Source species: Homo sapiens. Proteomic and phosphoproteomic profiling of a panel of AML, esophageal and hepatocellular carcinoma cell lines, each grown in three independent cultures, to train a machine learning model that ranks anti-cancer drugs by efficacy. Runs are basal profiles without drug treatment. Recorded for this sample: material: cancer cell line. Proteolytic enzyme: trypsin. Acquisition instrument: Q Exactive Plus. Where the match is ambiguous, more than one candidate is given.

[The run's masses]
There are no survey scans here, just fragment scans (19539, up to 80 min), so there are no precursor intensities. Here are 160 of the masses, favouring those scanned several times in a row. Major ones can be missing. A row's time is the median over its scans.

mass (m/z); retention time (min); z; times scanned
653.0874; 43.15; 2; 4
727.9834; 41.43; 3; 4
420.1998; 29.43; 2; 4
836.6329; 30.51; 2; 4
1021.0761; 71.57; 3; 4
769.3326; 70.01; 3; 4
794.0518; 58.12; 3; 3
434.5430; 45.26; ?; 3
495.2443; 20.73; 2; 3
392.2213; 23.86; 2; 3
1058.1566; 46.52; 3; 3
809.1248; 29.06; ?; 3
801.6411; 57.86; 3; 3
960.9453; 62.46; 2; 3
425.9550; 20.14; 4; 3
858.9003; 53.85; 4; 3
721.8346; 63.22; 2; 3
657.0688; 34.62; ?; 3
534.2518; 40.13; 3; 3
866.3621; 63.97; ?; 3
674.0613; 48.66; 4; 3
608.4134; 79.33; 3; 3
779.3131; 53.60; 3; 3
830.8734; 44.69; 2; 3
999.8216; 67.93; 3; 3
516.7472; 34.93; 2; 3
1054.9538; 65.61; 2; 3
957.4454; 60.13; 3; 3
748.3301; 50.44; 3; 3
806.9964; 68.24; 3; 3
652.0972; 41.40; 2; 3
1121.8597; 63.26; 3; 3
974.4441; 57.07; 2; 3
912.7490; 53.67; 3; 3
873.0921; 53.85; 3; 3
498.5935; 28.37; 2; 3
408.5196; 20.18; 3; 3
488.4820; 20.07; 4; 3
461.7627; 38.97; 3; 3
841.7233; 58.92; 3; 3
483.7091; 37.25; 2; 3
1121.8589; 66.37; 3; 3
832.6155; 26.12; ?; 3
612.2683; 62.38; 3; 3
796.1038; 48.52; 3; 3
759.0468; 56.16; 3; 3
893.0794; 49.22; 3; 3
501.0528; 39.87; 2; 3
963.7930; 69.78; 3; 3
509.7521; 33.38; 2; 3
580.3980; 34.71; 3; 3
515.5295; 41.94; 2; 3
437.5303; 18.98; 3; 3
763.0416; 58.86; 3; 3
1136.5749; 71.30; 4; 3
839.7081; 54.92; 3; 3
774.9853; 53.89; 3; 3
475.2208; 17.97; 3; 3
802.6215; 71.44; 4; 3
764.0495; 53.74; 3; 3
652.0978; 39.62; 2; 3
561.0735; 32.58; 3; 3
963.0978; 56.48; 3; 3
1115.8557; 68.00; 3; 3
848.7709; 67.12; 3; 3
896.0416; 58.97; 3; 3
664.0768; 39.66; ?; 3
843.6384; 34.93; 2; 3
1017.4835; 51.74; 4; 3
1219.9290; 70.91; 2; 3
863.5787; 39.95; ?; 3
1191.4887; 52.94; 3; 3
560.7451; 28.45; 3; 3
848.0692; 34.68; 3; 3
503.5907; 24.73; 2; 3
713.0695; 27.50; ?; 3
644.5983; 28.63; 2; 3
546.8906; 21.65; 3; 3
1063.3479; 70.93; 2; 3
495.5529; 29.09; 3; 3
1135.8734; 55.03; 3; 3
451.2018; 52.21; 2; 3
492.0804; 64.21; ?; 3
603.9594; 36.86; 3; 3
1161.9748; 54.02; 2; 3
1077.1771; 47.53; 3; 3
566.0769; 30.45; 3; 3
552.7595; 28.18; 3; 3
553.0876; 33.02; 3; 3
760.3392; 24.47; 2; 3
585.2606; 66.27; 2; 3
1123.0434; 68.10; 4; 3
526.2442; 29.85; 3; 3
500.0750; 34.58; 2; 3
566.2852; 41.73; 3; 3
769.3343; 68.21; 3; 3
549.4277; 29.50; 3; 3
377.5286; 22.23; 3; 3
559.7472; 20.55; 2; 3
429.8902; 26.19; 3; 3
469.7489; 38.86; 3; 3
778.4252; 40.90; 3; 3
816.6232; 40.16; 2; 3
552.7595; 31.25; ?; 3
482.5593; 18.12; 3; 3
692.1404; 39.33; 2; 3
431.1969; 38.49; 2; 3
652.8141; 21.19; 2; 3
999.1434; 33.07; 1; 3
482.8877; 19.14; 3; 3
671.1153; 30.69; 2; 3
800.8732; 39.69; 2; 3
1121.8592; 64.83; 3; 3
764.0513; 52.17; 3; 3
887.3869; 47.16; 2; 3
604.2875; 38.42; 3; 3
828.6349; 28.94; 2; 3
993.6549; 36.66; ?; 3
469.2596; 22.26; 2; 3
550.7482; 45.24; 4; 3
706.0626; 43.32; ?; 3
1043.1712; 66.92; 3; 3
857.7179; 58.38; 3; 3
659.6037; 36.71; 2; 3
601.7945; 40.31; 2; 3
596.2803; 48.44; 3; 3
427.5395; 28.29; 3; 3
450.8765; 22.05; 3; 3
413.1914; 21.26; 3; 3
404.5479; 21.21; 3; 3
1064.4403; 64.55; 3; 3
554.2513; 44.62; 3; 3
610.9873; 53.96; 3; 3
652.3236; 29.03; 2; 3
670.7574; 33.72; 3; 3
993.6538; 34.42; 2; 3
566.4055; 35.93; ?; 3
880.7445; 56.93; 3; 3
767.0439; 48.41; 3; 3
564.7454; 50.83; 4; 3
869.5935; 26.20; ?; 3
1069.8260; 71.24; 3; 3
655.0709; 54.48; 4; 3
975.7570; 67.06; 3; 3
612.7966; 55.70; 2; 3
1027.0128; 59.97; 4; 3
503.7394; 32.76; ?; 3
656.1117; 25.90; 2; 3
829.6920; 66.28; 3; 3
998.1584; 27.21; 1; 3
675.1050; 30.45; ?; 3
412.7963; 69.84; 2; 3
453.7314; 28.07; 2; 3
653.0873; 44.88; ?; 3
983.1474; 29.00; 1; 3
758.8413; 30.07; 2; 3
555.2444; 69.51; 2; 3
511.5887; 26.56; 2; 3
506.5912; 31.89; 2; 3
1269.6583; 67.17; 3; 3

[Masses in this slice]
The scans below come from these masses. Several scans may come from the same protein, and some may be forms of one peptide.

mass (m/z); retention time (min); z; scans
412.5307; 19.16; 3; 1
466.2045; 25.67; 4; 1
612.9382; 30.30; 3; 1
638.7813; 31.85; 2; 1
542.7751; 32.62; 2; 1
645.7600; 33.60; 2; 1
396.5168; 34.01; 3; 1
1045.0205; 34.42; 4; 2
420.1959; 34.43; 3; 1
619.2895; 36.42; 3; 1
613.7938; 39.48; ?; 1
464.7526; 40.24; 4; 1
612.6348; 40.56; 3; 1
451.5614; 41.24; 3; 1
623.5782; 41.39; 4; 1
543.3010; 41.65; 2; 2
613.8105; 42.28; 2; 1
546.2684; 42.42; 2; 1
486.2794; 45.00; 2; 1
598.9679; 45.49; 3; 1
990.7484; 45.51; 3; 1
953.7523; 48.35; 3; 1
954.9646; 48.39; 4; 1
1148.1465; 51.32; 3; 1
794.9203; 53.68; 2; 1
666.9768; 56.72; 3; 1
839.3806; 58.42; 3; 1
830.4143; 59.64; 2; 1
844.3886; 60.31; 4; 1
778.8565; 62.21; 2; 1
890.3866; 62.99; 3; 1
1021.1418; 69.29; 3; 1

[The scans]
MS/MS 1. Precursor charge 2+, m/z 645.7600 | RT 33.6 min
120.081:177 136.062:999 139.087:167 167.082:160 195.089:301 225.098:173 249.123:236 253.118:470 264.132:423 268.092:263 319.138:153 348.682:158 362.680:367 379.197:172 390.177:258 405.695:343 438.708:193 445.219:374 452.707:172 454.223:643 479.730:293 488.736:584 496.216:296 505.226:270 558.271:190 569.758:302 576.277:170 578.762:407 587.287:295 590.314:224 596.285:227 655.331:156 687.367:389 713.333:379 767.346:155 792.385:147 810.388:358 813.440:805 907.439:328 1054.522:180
Match: ESS[+79.9663]PPHSVHSF - highly likely; else ES[+79.9663]SPPHSVHSF - less likely
The peaks do not settle the modification site.
Labelled peaks, assuming the first: 120.081 imm. F, 253.118 y2, 390.177 y3, 405.695 y7++, 445.219 y8-H2O++, 454.223 y8++, 488.736 y9-H3PO4++, 558.271 y5-H2O, 576.277 y5, 655.331 int(PPHSVH), 713.333 y6, 810.388 y7, 907.439 y8

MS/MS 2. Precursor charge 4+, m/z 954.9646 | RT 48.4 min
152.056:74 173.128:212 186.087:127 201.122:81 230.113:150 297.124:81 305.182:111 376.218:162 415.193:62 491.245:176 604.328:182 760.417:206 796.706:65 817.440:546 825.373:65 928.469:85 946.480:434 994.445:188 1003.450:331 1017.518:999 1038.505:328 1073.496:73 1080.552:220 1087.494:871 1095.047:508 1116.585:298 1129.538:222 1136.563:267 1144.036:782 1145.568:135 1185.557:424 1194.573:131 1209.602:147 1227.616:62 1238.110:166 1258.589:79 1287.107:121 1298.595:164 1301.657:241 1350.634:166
Match: SLDGAAAVDSADRS[+79.9663]PRPTSAPAITQGQVAEGGVLDASAK - more likely than not; else SLDGAAAVDS[+79.9663]ADRSPRPTSAPAITQGQVAEGGVLDASAK - less likely
The peaks do not settle the modification site.
Labelled peaks, assuming the first: 173.128 a2, 186.087 int(QG), 201.122 b2, 230.113 int(TQ), 305.182 y3, 376.218 y4, 415.193 int(TQGQ), 491.245 y5, 604.328 y6, 760.417 y8, 796.706 b24+++, 817.440 y9, 825.373 b16++, 928.469 y10-H2O, 946.480 y10, 994.445 b20-H2O++, 1003.450 b20++, 1017.518 y11, 1038.505 b22-H3PO4++, 1087.494 b22++, 1095.047 b23-H3PO4++, 1116.585 y12, 1144.036 b23++, 1145.568 b24-H3PO4++, 1185.557 b24-H2O++, 1209.602 b25-H3PO4++, 1227.616 y13-NH3, 1238.110 b26-H3PO4++, 1258.589 b25++, 1287.107 b26++, 1298.595 b14-H3PO4, 1301.657 y14

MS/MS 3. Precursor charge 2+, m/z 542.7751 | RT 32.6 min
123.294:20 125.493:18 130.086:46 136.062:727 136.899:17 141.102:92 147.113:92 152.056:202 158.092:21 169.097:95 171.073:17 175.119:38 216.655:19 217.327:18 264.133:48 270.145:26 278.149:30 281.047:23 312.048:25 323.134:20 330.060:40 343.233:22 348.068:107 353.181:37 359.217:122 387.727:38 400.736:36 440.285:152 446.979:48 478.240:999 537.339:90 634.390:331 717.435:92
Match: APTT[+79.9663]PPPPVK - almost certain
Labelled peaks: 130.086 y1-NH3, 141.102 a2, 147.113 y1, 169.097 b2, 270.145 b3, 343.233 y3, 353.181 b4-H3PO4, 359.217 y7-H3PO4++, 440.285 y4, 537.339 y5, 634.390 y6

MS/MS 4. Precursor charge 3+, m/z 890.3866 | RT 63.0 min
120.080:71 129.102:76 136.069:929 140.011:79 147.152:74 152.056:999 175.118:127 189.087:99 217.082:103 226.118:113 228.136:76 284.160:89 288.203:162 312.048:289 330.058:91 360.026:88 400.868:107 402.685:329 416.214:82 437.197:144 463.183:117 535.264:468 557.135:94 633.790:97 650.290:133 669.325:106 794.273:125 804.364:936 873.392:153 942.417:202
Match: SESGGLGVSM[+15.9949]VEYVLSSS[+79.9663]PGDSC[+57.0215]LR - highly likely
Labelled peaks: 175.118 y1, 189.087 a2, 217.082 b2, 228.136 int(GGL), 288.203 y2, 402.685 y7++, 437.197 y8-H3PO4++, 463.183 int(SM[+15.9949]VE), 535.264 y4, 650.290 y5, 669.325 b8-H2O, 804.364 y7, 873.392 y8-H3PO4

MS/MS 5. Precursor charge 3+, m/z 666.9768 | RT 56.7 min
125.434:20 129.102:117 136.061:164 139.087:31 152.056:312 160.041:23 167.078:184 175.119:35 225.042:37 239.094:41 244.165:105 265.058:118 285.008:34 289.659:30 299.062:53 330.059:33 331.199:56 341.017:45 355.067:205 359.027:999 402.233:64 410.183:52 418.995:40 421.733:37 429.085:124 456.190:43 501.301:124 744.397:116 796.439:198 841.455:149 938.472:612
Match: LKS[+79.9663]PSMAVPS[+79.9663]PGWVASPK - more likely than not; else LKSPS[+79.9663]MAVPS[+79.9663]PGWVASPK - less likely
The peaks do not settle the modification site.
Labelled peaks, assuming the first: 129.102 y1-H2O, 244.165 y2, 331.199 y3, 402.233 y4, 501.301 y5, 744.397 y7, 796.439 b8-H3PO4, 841.455 y8

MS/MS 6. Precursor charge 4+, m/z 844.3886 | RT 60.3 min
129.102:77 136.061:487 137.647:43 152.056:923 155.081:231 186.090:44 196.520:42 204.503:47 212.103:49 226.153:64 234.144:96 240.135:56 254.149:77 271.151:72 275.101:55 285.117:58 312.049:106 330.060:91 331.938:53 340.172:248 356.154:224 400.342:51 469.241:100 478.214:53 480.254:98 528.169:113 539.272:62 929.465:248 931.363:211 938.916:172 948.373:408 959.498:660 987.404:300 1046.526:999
Match: RNS[+79.9663]PMAQT[+79.9663]PPC[+57.0215]HLPNIPGVTSPGTLIEDSK - highly likely
Labelled peaks: 129.102 y1-H2O, 155.081 int(PG), 212.103 int(PN), 234.144 y2, 254.149 int(PGV), 271.151 b2, 340.172 b3-H3PO4, 478.214 y4, 480.254 y9++, 931.363 b15++, 938.916 b16-H3PO4++, 948.373 b8-H3PO4, 959.498 y9, 1046.526 y10

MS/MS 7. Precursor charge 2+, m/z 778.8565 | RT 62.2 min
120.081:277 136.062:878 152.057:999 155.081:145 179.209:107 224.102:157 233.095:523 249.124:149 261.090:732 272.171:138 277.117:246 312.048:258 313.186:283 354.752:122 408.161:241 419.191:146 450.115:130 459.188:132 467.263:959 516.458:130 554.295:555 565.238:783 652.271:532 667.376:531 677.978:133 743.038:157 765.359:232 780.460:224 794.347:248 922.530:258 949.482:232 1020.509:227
Match: MEFEAALLSPGS[+79.9663]PK - almost certain
Labelled peaks: 120.081 imm. F, 155.081 int(PG), 233.095 a2, 249.124 int(EF-CO), 261.090 b2, 277.117 int(EF), 313.186 y3-H3PO4, 408.161 b3, 419.191 int(FEAA), 467.263 y5-H3PO4, 554.295 y6-H3PO4, 565.238 y5, 652.271 y6, 667.376 y7-H3PO4, 765.359 y7, 780.460 y8-H3PO4, 922.530 y10-H3PO4, 949.482 y9, 1020.509 y10

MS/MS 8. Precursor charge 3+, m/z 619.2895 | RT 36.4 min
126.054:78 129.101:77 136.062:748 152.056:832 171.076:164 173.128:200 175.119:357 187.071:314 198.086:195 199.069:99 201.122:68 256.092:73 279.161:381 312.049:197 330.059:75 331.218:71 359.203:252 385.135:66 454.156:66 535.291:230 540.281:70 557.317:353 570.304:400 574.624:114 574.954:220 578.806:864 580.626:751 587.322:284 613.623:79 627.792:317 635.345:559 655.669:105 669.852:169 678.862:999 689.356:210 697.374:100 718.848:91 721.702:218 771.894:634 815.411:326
Match: QSGESLSSTALGT[+79.9663]PERR - more likely than not; else QSGESLSS[+79.9663]TALGTPERR - less likely; else QSGESLSST[+79.9663]ALGTPERR - less likely
The peaks do not settle the modification site.
Labelled peaks, assuming the first: 173.128 int(SL-CO), 175.119 y1, 187.071 int(GE), 198.086 b2-H2O, 199.069 b2-NH3, 201.122 int(SL), 256.092 b3-NH3, 279.161 y4++, 331.218 y2, 385.135 b4-NH3, 535.291 y10-H3PO4++, 540.281 y4-NH3, 557.317 y4, 578.806 y11-H3PO4++, 613.623 precursor-NH3+++, 627.792 y11++, 635.345 y12-H3PO4++, 678.862 y13-H3PO4++, 697.374 y6-H3PO4, 718.848 y13-H2O++, 771.894 y15-H3PO4++, 815.411 y16-H3PO4++

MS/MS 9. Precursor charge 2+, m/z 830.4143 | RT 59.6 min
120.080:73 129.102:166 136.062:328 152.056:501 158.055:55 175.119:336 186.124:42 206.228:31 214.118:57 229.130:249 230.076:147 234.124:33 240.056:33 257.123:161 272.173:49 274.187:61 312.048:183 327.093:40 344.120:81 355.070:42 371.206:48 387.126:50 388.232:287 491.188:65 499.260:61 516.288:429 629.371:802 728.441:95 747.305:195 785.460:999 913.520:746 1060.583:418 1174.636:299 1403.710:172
Match: [+43.0058]-GGVNDNFQGVLQNVR - highly likely
Labelled peaks: 120.080 imm. F, 158.055 b2, 175.119 y1, 186.124 int(VN-CO), 214.118 int(VN), 229.130 a3, 230.076 int(ND), 257.123 b3, 274.187 y2, 344.120 int(NDN), 371.206 y3-NH3, 388.232 y3, 491.188 int(NDNF), 499.260 y4-NH3, 516.288 y4, 629.371 y5, 728.441 y6, 747.305 b7, 785.460 y7, 913.520 y8, 1060.583 y9, 1174.636 y10, 1403.710 y12

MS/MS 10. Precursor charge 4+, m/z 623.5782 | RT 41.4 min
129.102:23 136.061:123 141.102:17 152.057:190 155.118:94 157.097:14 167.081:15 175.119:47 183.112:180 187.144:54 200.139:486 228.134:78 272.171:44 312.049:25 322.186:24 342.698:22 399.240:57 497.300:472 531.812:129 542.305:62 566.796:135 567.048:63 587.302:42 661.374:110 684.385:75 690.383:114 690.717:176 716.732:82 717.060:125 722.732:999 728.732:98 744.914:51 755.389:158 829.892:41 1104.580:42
Match: NLPSSHLRPITDS[+79.9663]PVLGAQRPR - highly likely
Labelled peaks: 175.119 y1, 200.139 a2, 228.134 b2, 272.171 y2, 342.698 y6++, 399.240 y7++, 497.300 y9++, 531.812 y10-H3PO4++, 566.796 y20++++, 567.048 y20++++ M+1, 684.385 y6, 744.914 y14-H3PO4++, 755.389 y20+++

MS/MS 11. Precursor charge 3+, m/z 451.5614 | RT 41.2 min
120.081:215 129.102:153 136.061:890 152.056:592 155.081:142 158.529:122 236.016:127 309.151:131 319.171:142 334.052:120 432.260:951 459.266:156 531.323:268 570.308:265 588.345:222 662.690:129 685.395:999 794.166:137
Match: KS[+79.9663]PFQPGVLGSR - highly likely
Labelled peaks: 120.081 imm. F, 155.081 int(PG), 319.171 y3, 432.260 y4, 531.323 y5, 588.345 y6, 685.395 y7

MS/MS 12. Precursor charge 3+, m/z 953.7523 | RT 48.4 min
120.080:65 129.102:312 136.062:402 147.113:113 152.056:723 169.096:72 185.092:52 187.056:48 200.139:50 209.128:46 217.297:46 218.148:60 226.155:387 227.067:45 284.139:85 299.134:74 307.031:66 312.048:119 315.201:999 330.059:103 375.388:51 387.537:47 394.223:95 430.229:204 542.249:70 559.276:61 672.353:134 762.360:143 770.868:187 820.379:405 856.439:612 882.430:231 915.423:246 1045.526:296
Match: KPWTC[+57.0215]FPKPSNS[+79.9663]QPTS[+79.9663]PSLEDPAK - about even; else KPWTC[+57.0215]FPKPS[+79.9663]NSQPTS[+79.9663]PSLEDPAK - less likely; else KPWTC[+57.0215]FPKPSNS[+79.9663]QPT[+79.9663]SPSLEDPAK - less likely; else KPWTC[+57.0215]FPKPS[+79.9663]NSQPT[+79.9663]SPSLEDPAK - less likely
The peaks do not settle the modification site.
Labelled peaks, assuming the first: 120.080 imm. F, 129.102 y1-H2O, 147.113 y1, 169.096 int(PA), 185.092 int(PS), 200.139 y2-H2O, 209.128 b2-NH3, 218.148 y2, 226.155 b2, 284.139 int(PW), 299.134 int(PSN), 315.201 y3, 394.223 b3-H2O, 430.229 y4, 542.249 y5-NH3, 559.276 y5, 672.353 y6, 770.868 b13-H3PO4++, 820.379 b6, 856.439 y8, 1045.526 b8

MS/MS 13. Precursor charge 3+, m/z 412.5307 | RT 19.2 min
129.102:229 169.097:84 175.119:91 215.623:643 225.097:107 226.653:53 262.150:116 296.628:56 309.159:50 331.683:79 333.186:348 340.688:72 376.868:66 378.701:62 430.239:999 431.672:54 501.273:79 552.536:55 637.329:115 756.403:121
Match: S[+79.9663]PSKPASAPASR - highly likely; else SPS[+79.9663]KPASAPASR - less likely
The peaks do not settle the modification site.
Labelled peaks, assuming the first: 169.097 int(PA), 175.119 y1, 215.623 y4++, 262.150 y2, 333.186 y3, 378.701 y8++, 430.239 y4, 501.273 y5, 637.329 b7-H3PO4, 756.403 y8

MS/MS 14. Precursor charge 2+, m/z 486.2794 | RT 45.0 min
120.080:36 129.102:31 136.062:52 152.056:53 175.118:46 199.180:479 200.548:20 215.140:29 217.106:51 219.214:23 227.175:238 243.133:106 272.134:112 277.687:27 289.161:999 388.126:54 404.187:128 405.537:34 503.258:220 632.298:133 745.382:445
Match: ILLEVN[+0.9840]NR - almost certain
Labelled peaks: 175.118 y1, 199.180 a2, 215.140 int(LE-CO), 227.175 b2, 243.133 int(LE), 272.134 y2-NH3, 289.161 y2, 404.187 y3, 503.258 y4, 632.298 y5, 745.382 y6

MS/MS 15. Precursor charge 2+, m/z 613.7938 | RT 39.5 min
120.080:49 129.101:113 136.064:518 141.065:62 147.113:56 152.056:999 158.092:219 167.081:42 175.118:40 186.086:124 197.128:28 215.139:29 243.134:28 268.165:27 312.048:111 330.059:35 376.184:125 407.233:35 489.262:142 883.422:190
Match: NAAGNFYINDK - highly likely
Labelled peaks: 120.080 imm. F, 129.101 y1-H2O, 147.113 y1, 158.092 a2, 186.086 b2, 376.184 y3, 489.262 y4

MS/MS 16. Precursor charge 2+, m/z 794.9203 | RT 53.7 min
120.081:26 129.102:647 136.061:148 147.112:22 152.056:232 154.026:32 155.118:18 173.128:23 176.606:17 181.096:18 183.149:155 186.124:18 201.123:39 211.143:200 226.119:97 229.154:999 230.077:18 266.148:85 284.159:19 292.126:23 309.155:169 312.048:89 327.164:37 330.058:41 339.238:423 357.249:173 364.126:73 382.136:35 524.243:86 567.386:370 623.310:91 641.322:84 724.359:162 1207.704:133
Match: IST[+79.9663]PQTNTVPIKPL - more likely than not; else IS[+79.9663]TPQTNTVPIKPL - less likely
The peaks do not settle the modification site.
Labelled peaks, assuming the first: 173.128 a2, 201.123 b2, 211.143 y2-H2O, 226.119 int(PQ), 229.154 y2, 284.159 b3-H3PO4, 309.155 int(PQT-H2O), 327.164 int(PQT), 339.238 y3-H2O, 357.249 y3, 364.126 b3-H2O, 382.136 b3, 567.386 y5, 641.322 int(PQTNTV), 724.359 b7-H3PO4, 1207.704 y11

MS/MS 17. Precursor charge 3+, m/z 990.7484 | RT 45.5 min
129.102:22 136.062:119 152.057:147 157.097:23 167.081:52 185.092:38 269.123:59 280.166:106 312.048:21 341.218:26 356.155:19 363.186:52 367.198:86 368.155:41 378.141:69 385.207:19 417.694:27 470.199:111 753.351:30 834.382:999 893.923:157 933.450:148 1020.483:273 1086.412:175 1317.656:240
Match: S[+79.9663]PISDNSGC[+57.0215]DAPGNSNPSLSVPSSAESEK - more likely than not; else SPISDNS[+79.9663]GC[+57.0215]DAPGNSNPSLSVPSSAESEK - less likely
The peaks do not settle the modification site.
Labelled peaks, assuming the first: 129.102 y1-H2O, 157.097 int(PS-CO), 167.081 b2-H3PO4, 185.092 int(PS), 269.123 int(PGN), 280.166 b3-H3PO4, 356.155 int(PGNS), 363.186 y3, 367.198 b4-H3PO4, 378.141 b3, 385.207 int(PSLS), 417.694 y8++, 470.199 int(PGNSN), 834.382 y8, 893.923 y18++, 933.450 y9, 1020.483 y10, 1086.412 b11-H3PO4, 1317.656 y13

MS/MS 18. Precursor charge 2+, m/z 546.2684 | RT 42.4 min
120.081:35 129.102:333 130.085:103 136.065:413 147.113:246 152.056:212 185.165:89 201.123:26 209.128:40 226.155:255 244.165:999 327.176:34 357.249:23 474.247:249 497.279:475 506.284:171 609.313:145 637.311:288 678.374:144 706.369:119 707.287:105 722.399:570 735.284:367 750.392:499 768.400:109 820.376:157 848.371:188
Match: RTS[+79.9663]FYLPK - more likely than not; else RT[+79.9663]SFYLPK - less likely
The peaks do not settle the modification site.
Labelled peaks, assuming the first: 120.081 imm. F, 129.102 y1-H2O, 130.085 y1-NH3, 147.113 y1, 226.155 y2-H2O, 244.165 y2, 327.176 b3-H3PO4, 357.249 y3, 474.247 b4-H3PO4, 497.279 precursor-H3PO4++, 637.311 b5-H3PO4, 707.287 a5, 735.284 b5, 750.392 b6-H3PO4, 820.376 a6, 848.371 b6

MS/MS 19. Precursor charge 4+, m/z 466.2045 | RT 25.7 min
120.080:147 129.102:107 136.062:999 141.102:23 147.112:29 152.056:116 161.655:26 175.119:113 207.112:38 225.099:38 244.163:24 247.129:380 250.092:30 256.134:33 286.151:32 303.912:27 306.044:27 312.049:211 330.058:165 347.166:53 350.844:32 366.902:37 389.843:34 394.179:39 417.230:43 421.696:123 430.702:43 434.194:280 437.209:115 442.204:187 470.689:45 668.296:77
Match: RESS[+79.9663]PPHSVHSFSGDR - about even; else RES[+79.9663]SPPHSVHSFSGDR - less likely; else RESSPPHS[+79.9663]VHSFSGDR - less likely
The peaks do not settle the modification site.
Labelled peaks, assuming the first: 120.080 imm. F, 175.119 y1, 286.151 b2, 347.166 y3, 394.179 y7-H2O++, 430.702 b8-H3PO4++, 434.194 y4, 442.204 b4-H3PO4, 470.689 b8-H2O++, 668.296 y6

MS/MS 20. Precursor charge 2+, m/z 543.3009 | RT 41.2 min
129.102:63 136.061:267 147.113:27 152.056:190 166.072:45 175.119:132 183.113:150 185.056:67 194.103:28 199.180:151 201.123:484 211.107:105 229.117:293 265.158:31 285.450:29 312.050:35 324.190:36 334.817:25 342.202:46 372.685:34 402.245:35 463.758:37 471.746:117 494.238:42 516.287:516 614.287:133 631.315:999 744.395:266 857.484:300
Match: EVLIN[+0.9840]NINR - almost certain
Labelled peaks: 175.119 y1, 201.123 a2, 211.107 b2-H2O, 229.117 b2, 324.190 b3-H2O, 342.202 b3, 402.245 y3, 516.287 y4, 614.287 y5-NH3, 631.315 y5, 744.395 y6, 857.484 y7

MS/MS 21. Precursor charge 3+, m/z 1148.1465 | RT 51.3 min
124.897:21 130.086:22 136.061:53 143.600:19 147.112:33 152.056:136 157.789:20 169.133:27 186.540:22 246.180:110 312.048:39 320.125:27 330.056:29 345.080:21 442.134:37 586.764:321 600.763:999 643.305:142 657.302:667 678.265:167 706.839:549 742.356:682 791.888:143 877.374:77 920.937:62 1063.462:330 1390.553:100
Match: unidentified

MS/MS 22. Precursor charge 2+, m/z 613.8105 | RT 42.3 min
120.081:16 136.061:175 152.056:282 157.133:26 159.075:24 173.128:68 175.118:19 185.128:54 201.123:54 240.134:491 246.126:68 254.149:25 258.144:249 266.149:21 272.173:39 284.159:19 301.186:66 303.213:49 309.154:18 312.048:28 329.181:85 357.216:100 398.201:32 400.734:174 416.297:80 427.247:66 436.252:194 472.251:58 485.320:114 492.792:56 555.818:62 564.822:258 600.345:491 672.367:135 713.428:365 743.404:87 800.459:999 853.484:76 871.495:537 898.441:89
Match: SLQT[+79.9663]ALEKTR - about even; else SLQTALEKT[+79.9663]R - less likely
The peaks do not settle the modification site.
Labelled peaks, assuming the first: 173.128 a2, 175.118 y1, 201.123 b2, 301.186 a3, 329.181 b3, 400.734 y7-H3PO4++, 427.247 b8-H3PO4++, 564.822 precursor-H3PO4++, 800.459 y7-H3PO4, 853.484 b8-H3PO4, 898.441 y7

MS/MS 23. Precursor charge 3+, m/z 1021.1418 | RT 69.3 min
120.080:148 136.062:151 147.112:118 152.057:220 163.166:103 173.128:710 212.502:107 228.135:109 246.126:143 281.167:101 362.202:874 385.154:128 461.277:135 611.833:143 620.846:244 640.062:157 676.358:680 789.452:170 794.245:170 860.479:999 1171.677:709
Match: SIDSDSLGMEC[+57.0215]IISGSAS[+79.9663]PTLAINTVTNK - more likely than not
Labelled peaks: 147.112 y1, 173.128 a2, 228.135 int(IN), 362.202 y3, 461.277 y4, 620.846 y12-H3PO4++, 676.358 y6, 789.452 y7, 860.479 y8, 1171.677 y11

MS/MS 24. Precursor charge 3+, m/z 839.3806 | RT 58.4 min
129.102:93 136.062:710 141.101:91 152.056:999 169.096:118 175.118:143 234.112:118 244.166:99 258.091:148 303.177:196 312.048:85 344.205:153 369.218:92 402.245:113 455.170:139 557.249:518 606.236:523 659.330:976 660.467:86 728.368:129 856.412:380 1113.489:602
Match: LSPAYSLGSLTGASPC[+57.0215]QS[+79.9663]PC[+57.0215]VQR - highly likely
Labelled peaks: 141.101 int(PA-CO), 169.096 int(PA), 175.118 y1, 258.091 int(PC[+57.0215]), 303.177 y2, 369.218 b4, 402.245 y3, 557.249 y9-H3PO4++, 606.236 y9++, 659.330 y5, 856.412 y7-H3PO4, 1113.489 y9-H3PO4

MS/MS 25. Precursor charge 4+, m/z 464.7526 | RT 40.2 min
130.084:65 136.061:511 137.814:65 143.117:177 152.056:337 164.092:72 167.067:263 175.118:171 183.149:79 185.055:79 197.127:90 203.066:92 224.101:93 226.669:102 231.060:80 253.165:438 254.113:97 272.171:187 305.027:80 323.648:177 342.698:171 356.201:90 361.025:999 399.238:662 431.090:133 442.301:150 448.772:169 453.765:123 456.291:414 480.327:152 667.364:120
Compared with scan 10, the neutral mass is about 635.30 Da lighter. Shared peaks include scan 10's y1, y2, y6++ and y7++.
Match: LRPITDS[+79.9663]PVLGAQRPR - more likely than not; else LRPIT[+79.9663]DSPVLGAQRPR - less likely
The peaks do not settle the modification site.
Labelled peaks, assuming the first: 175.118 y1, 253.165 b2-NH3, 272.171 y2, 342.698 y6++, 356.201 int(AQR), 399.238 y7++, 448.772 y8++, 480.327 b4, 667.364 y6-NH3

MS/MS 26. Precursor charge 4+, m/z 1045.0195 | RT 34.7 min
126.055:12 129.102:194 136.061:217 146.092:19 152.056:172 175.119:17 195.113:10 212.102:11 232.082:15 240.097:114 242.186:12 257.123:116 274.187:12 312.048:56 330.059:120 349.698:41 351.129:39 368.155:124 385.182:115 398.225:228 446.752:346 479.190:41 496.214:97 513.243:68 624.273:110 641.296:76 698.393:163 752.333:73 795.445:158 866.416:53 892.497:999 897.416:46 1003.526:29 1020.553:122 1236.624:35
Match: no peptide assigned

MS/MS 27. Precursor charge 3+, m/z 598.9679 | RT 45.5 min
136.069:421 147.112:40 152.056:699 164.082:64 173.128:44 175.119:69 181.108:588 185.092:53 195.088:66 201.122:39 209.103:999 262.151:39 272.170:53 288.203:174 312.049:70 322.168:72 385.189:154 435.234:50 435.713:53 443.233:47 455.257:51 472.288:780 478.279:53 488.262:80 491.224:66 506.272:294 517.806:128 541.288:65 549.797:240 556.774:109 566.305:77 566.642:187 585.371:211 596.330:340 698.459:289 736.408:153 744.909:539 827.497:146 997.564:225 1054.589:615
Match: HAPSLHGS[+79.9663]TELLPLSR - highly likely; else HAPSLHGST[+79.9663]ELLPLSR - less likely
The peaks do not settle the modification site.
Labelled peaks, assuming the first: 173.128 int(SL-CO), 175.119 y1, 181.108 a2, 185.092 int(PS), 195.088 int(HG), 201.122 int(SL), 209.103 b2, 262.151 y2, 322.168 b6++, 385.189 b8-H3PO4++, 435.234 int(PSLH), 435.713 b9-H3PO4++, 455.257 y4-NH3, 472.288 y4, 478.279 a5, 488.262 b5-H2O, 506.272 b5, 556.774 b11-H3PO4++, 566.305 precursor-H3PO4+++, 585.371 y5, 596.330 y11-H3PO4++, 698.459 y6, 744.909 y14-H3PO4++, 827.497 y7, 997.564 y9-H3PO4, 1054.589 y10-H3PO4

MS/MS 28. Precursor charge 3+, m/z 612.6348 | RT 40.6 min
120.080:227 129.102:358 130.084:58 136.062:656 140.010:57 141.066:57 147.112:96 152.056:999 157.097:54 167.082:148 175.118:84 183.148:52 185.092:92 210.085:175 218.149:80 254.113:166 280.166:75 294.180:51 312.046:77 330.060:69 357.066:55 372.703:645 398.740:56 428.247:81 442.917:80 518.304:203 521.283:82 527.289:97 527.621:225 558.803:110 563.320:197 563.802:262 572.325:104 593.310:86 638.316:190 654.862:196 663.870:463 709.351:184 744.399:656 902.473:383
Match: ASS[+79.9663]PSPLTIGTPESQRK - less likely; else ASSPS[+79.9663]PLTIGTPESQRK - less likely; else AS[+79.9663]SPSPLTIGTPESQRK - less likely
The peaks do not settle the modification site.
Labelled peaks, assuming the first: 129.102 y1-H2O, 130.084 y1-NH3, 141.066 b2-H2O, 147.112 y1, 372.703 y6++, 518.304 y4, 558.803 y10++, 654.862 y12-H2O++, 663.870 y12++, 744.399 y6, 902.473 y8

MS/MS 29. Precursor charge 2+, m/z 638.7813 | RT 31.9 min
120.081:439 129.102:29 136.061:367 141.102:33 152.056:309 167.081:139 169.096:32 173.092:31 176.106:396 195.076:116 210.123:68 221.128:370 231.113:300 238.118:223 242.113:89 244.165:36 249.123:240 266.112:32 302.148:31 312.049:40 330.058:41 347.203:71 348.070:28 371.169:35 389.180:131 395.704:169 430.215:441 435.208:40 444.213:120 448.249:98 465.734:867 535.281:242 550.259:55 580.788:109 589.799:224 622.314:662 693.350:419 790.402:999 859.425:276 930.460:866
Match: FTAS[+79.9663]PASSTTAR - almost certain
Labelled peaks: 120.081 imm. F, 141.102 int(PA-CO), 169.096 int(PA), 173.092 int(TA), 221.128 a2, 231.113 b2-H2O, 249.123 b2, 302.148 b3-H2O, 347.203 y3, 389.180 b4-H3PO4, 395.704 y8++, 430.215 y9-H3PO4++, 448.249 y4, 465.734 y10-H3PO4++, 535.281 y5, 622.314 y6, 693.350 y7, 790.402 y8, 859.425 y9-H3PO4, 930.460 y10-H3PO4

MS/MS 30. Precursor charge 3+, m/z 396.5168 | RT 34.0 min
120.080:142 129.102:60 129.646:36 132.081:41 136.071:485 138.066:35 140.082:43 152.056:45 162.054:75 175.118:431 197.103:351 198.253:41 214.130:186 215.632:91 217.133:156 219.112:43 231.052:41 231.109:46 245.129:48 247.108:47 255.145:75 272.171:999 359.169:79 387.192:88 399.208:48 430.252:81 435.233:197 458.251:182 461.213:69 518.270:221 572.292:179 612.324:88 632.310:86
Match: GRPFNT[+79.9663]YPR - almost certain
Labelled peaks: 120.080 imm. F, 175.118 y1, 197.103 b2-NH3, 214.130 b2, 217.133 int(PF-CO), 245.129 int(PF), 255.145 y2-NH3, 272.171 y2, 359.169 int(PFN), 430.252 a4, 435.233 y3, 458.251 b4, 518.270 y4-H3PO4, 572.292 b5, 632.310 y5-H3PO4

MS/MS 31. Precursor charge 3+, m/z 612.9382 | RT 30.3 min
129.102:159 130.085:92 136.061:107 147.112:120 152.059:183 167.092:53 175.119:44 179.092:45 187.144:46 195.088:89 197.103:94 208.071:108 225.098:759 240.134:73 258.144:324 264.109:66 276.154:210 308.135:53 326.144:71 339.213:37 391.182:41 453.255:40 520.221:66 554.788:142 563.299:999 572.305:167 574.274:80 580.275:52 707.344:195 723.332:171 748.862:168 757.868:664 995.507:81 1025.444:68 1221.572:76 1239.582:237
Match: SHTITRPLES[+79.9663]DEDEK - more likely than not; else SHTIT[+79.9663]RPLESDEDEK - less likely
The peaks do not settle the modification site.
Labelled peaks, assuming the first: 129.102 y1-H2O, 130.085 y1-NH3, 147.112 y1, 197.103 a2, 225.098 b2, 258.144 y2-H2O, 276.154 y2, 308.135 b3-H2O, 326.144 b3, 391.182 y3, 520.221 y4, 580.275 precursor-H3PO4+++, 707.344 y12-H3PO4++, 757.868 y13-H3PO4++

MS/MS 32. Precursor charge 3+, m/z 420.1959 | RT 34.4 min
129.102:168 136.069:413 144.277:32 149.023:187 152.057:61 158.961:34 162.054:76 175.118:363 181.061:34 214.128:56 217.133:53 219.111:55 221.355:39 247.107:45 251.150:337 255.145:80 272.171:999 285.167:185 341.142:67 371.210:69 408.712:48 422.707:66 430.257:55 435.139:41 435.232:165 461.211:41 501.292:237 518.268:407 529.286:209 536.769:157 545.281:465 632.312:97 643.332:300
Against scan 30, this peptide measures about 71.04 Da heavier. Recurring here: scan 30's y1, y2 and y3. Moved by the same mass: that scan's b2 to 285.167 (b3 here), b4 to 529.286 (b5 here), b5 to 643.332 (b6 here).
Match: AGRPFNT[+79.9663]YPR - almost certain
Labelled peaks: 175.118 y1, 214.128 int(GR), 255.145 y2-NH3, 272.171 y2, 285.167 b3, 435.232 y3, 501.292 a5, 518.268 y4-H3PO4, 529.286 b5, 545.281 y9-H3PO4++, 632.312 y5-H3PO4, 643.332 b6

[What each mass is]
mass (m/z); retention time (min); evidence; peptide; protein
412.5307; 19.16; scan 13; S[+79.9663]PSKPASAPASR (site uncertain); MAP4
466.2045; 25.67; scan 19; RESS[+79.9663]PPHSVHSFSGDR (site uncertain); PEG3 (or a close relative)
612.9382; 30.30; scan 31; SHTITRPLES[+79.9663]DEDEK (site uncertain); PEG3 (or a close relative)
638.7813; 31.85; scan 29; FTAS[+79.9663]PASSTTAR; PDLIM1
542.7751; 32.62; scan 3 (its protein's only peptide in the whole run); APTT[+79.9663]PPPPVK; NCKIPSD (rests on one peptide)
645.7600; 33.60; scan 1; ESS[+79.9663]PPHSVHSF (site uncertain); PEG3 (or a close relative)
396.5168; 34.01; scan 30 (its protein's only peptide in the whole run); GRPFNT[+79.9663]YPR; PAK4 (rests on one peptide)
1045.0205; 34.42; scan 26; unassigned; -
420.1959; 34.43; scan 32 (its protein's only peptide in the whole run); AGRPFNT[+79.9663]YPR; PAK4 (rests on one peptide)
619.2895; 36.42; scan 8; QSGESLSSTALGT[+79.9663]PERR (site uncertain); SOX5
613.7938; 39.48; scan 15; NAAGNFYINDK; ALDH4A1
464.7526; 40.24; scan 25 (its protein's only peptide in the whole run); LRPITDS[+79.9663]PVLGAQRPR (site uncertain); MAT2B (rests on one peptide)
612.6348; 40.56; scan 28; ASS[+79.9663]PSPLTIGTPESQRK (site uncertain); DCP1A
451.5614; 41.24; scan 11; KS[+79.9663]PFQPGVLGSR; KIAA1671
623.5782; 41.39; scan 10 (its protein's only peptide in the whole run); NLPSSHLRPITDS[+79.9663]PVLGAQRPR; MAT2B (rests on one peptide)
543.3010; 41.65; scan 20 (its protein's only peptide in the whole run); EVLIN[+0.9840]NINR; EIF2S1 (rests on one peptide)
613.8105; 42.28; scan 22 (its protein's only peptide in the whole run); SLQT[+79.9663]ALEKTR (only a guess); CUX1, if the peptide is right (rests on one peptide)
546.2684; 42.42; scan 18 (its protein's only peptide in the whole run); RTS[+79.9663]FYLPK (site uncertain); RASSF1 (rests on one peptide)
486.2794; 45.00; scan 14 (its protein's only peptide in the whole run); ILLEVN[+0.9840]NR; ARPC2 (rests on one peptide)
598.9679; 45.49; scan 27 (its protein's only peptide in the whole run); HAPSLHGS[+79.9663]TELLPLSR (site uncertain); RABEP2 (rests on one peptide)
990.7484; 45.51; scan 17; S[+79.9663]PISDNSGC[+57.0215]DAPGNSNPSLSVPSSAESEK (site uncertain); SCAF11
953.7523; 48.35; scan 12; KPWTC[+57.0215]FPKPSNS[+79.9663]QPTS[+79.9663]PSLEDPAK (site uncertain); CGNL1
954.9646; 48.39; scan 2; SLDGAAAVDSADRS[+79.9663]PRPTSAPAITQGQVAEGGVLDASAK (site uncertain); EPB41
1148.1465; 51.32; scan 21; unassigned; -
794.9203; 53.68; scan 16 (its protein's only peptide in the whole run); IST[+79.9663]PQTNTVPIKPL (site uncertain); WAC (rests on one peptide)
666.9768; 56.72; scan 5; LKS[+79.9663]PSMAVPS[+79.9663]PGWVASPK (site uncertain); BCL9L
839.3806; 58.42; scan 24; LSPAYSLGSLTGASPC[+57.0215]QS[+79.9663]PC[+57.0215]VQR; PHLDB1
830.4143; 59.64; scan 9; [+43.0058]-GGVNDNFQGVLQNVR; THBS1
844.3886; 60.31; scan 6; RNS[+79.9663]PMAQT[+79.9663]PPC[+57.0215]HLPNIPGVTSPGTLIEDSK; EIF4EBP2
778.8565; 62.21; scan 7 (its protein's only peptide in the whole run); MEFEAALLSPGS[+79.9663]PK; AKIRIN1 (rests on one peptide)
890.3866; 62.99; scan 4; SESGGLGVSM[+15.9949]VEYVLSSS[+79.9663]PGDSC[+57.0215]LR; PUM1
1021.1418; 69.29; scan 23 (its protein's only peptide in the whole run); SIDSDSLGMEC[+57.0215]IISGSAS[+79.9663]PTLAINTVTNK (uncertain); FOXJ3, if the peptide is right (rests on one peptide)

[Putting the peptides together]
- Scans 1, 19 and 31: 3 peptides of Isoform 4 of Paternally-expressed gene 3 protein (PEG3, Q9GZU2-4). These scans cover residues 23-38 and 610-624 of its 1464 residues. Each could also come from a close relative.
- Scans 10 and 25: 2 peptides of Methionine adenosyltransferase 2 subunit beta (MAT2B, Q9NZL9). These scans cover residues 270-291 of its 334 residues.
- Scans 30 and 32: 2 peptides of Serine/threonine-protein kinase PAK 4 (PAK4, O96013). These scans cover residues 201-210 of its 591 residues.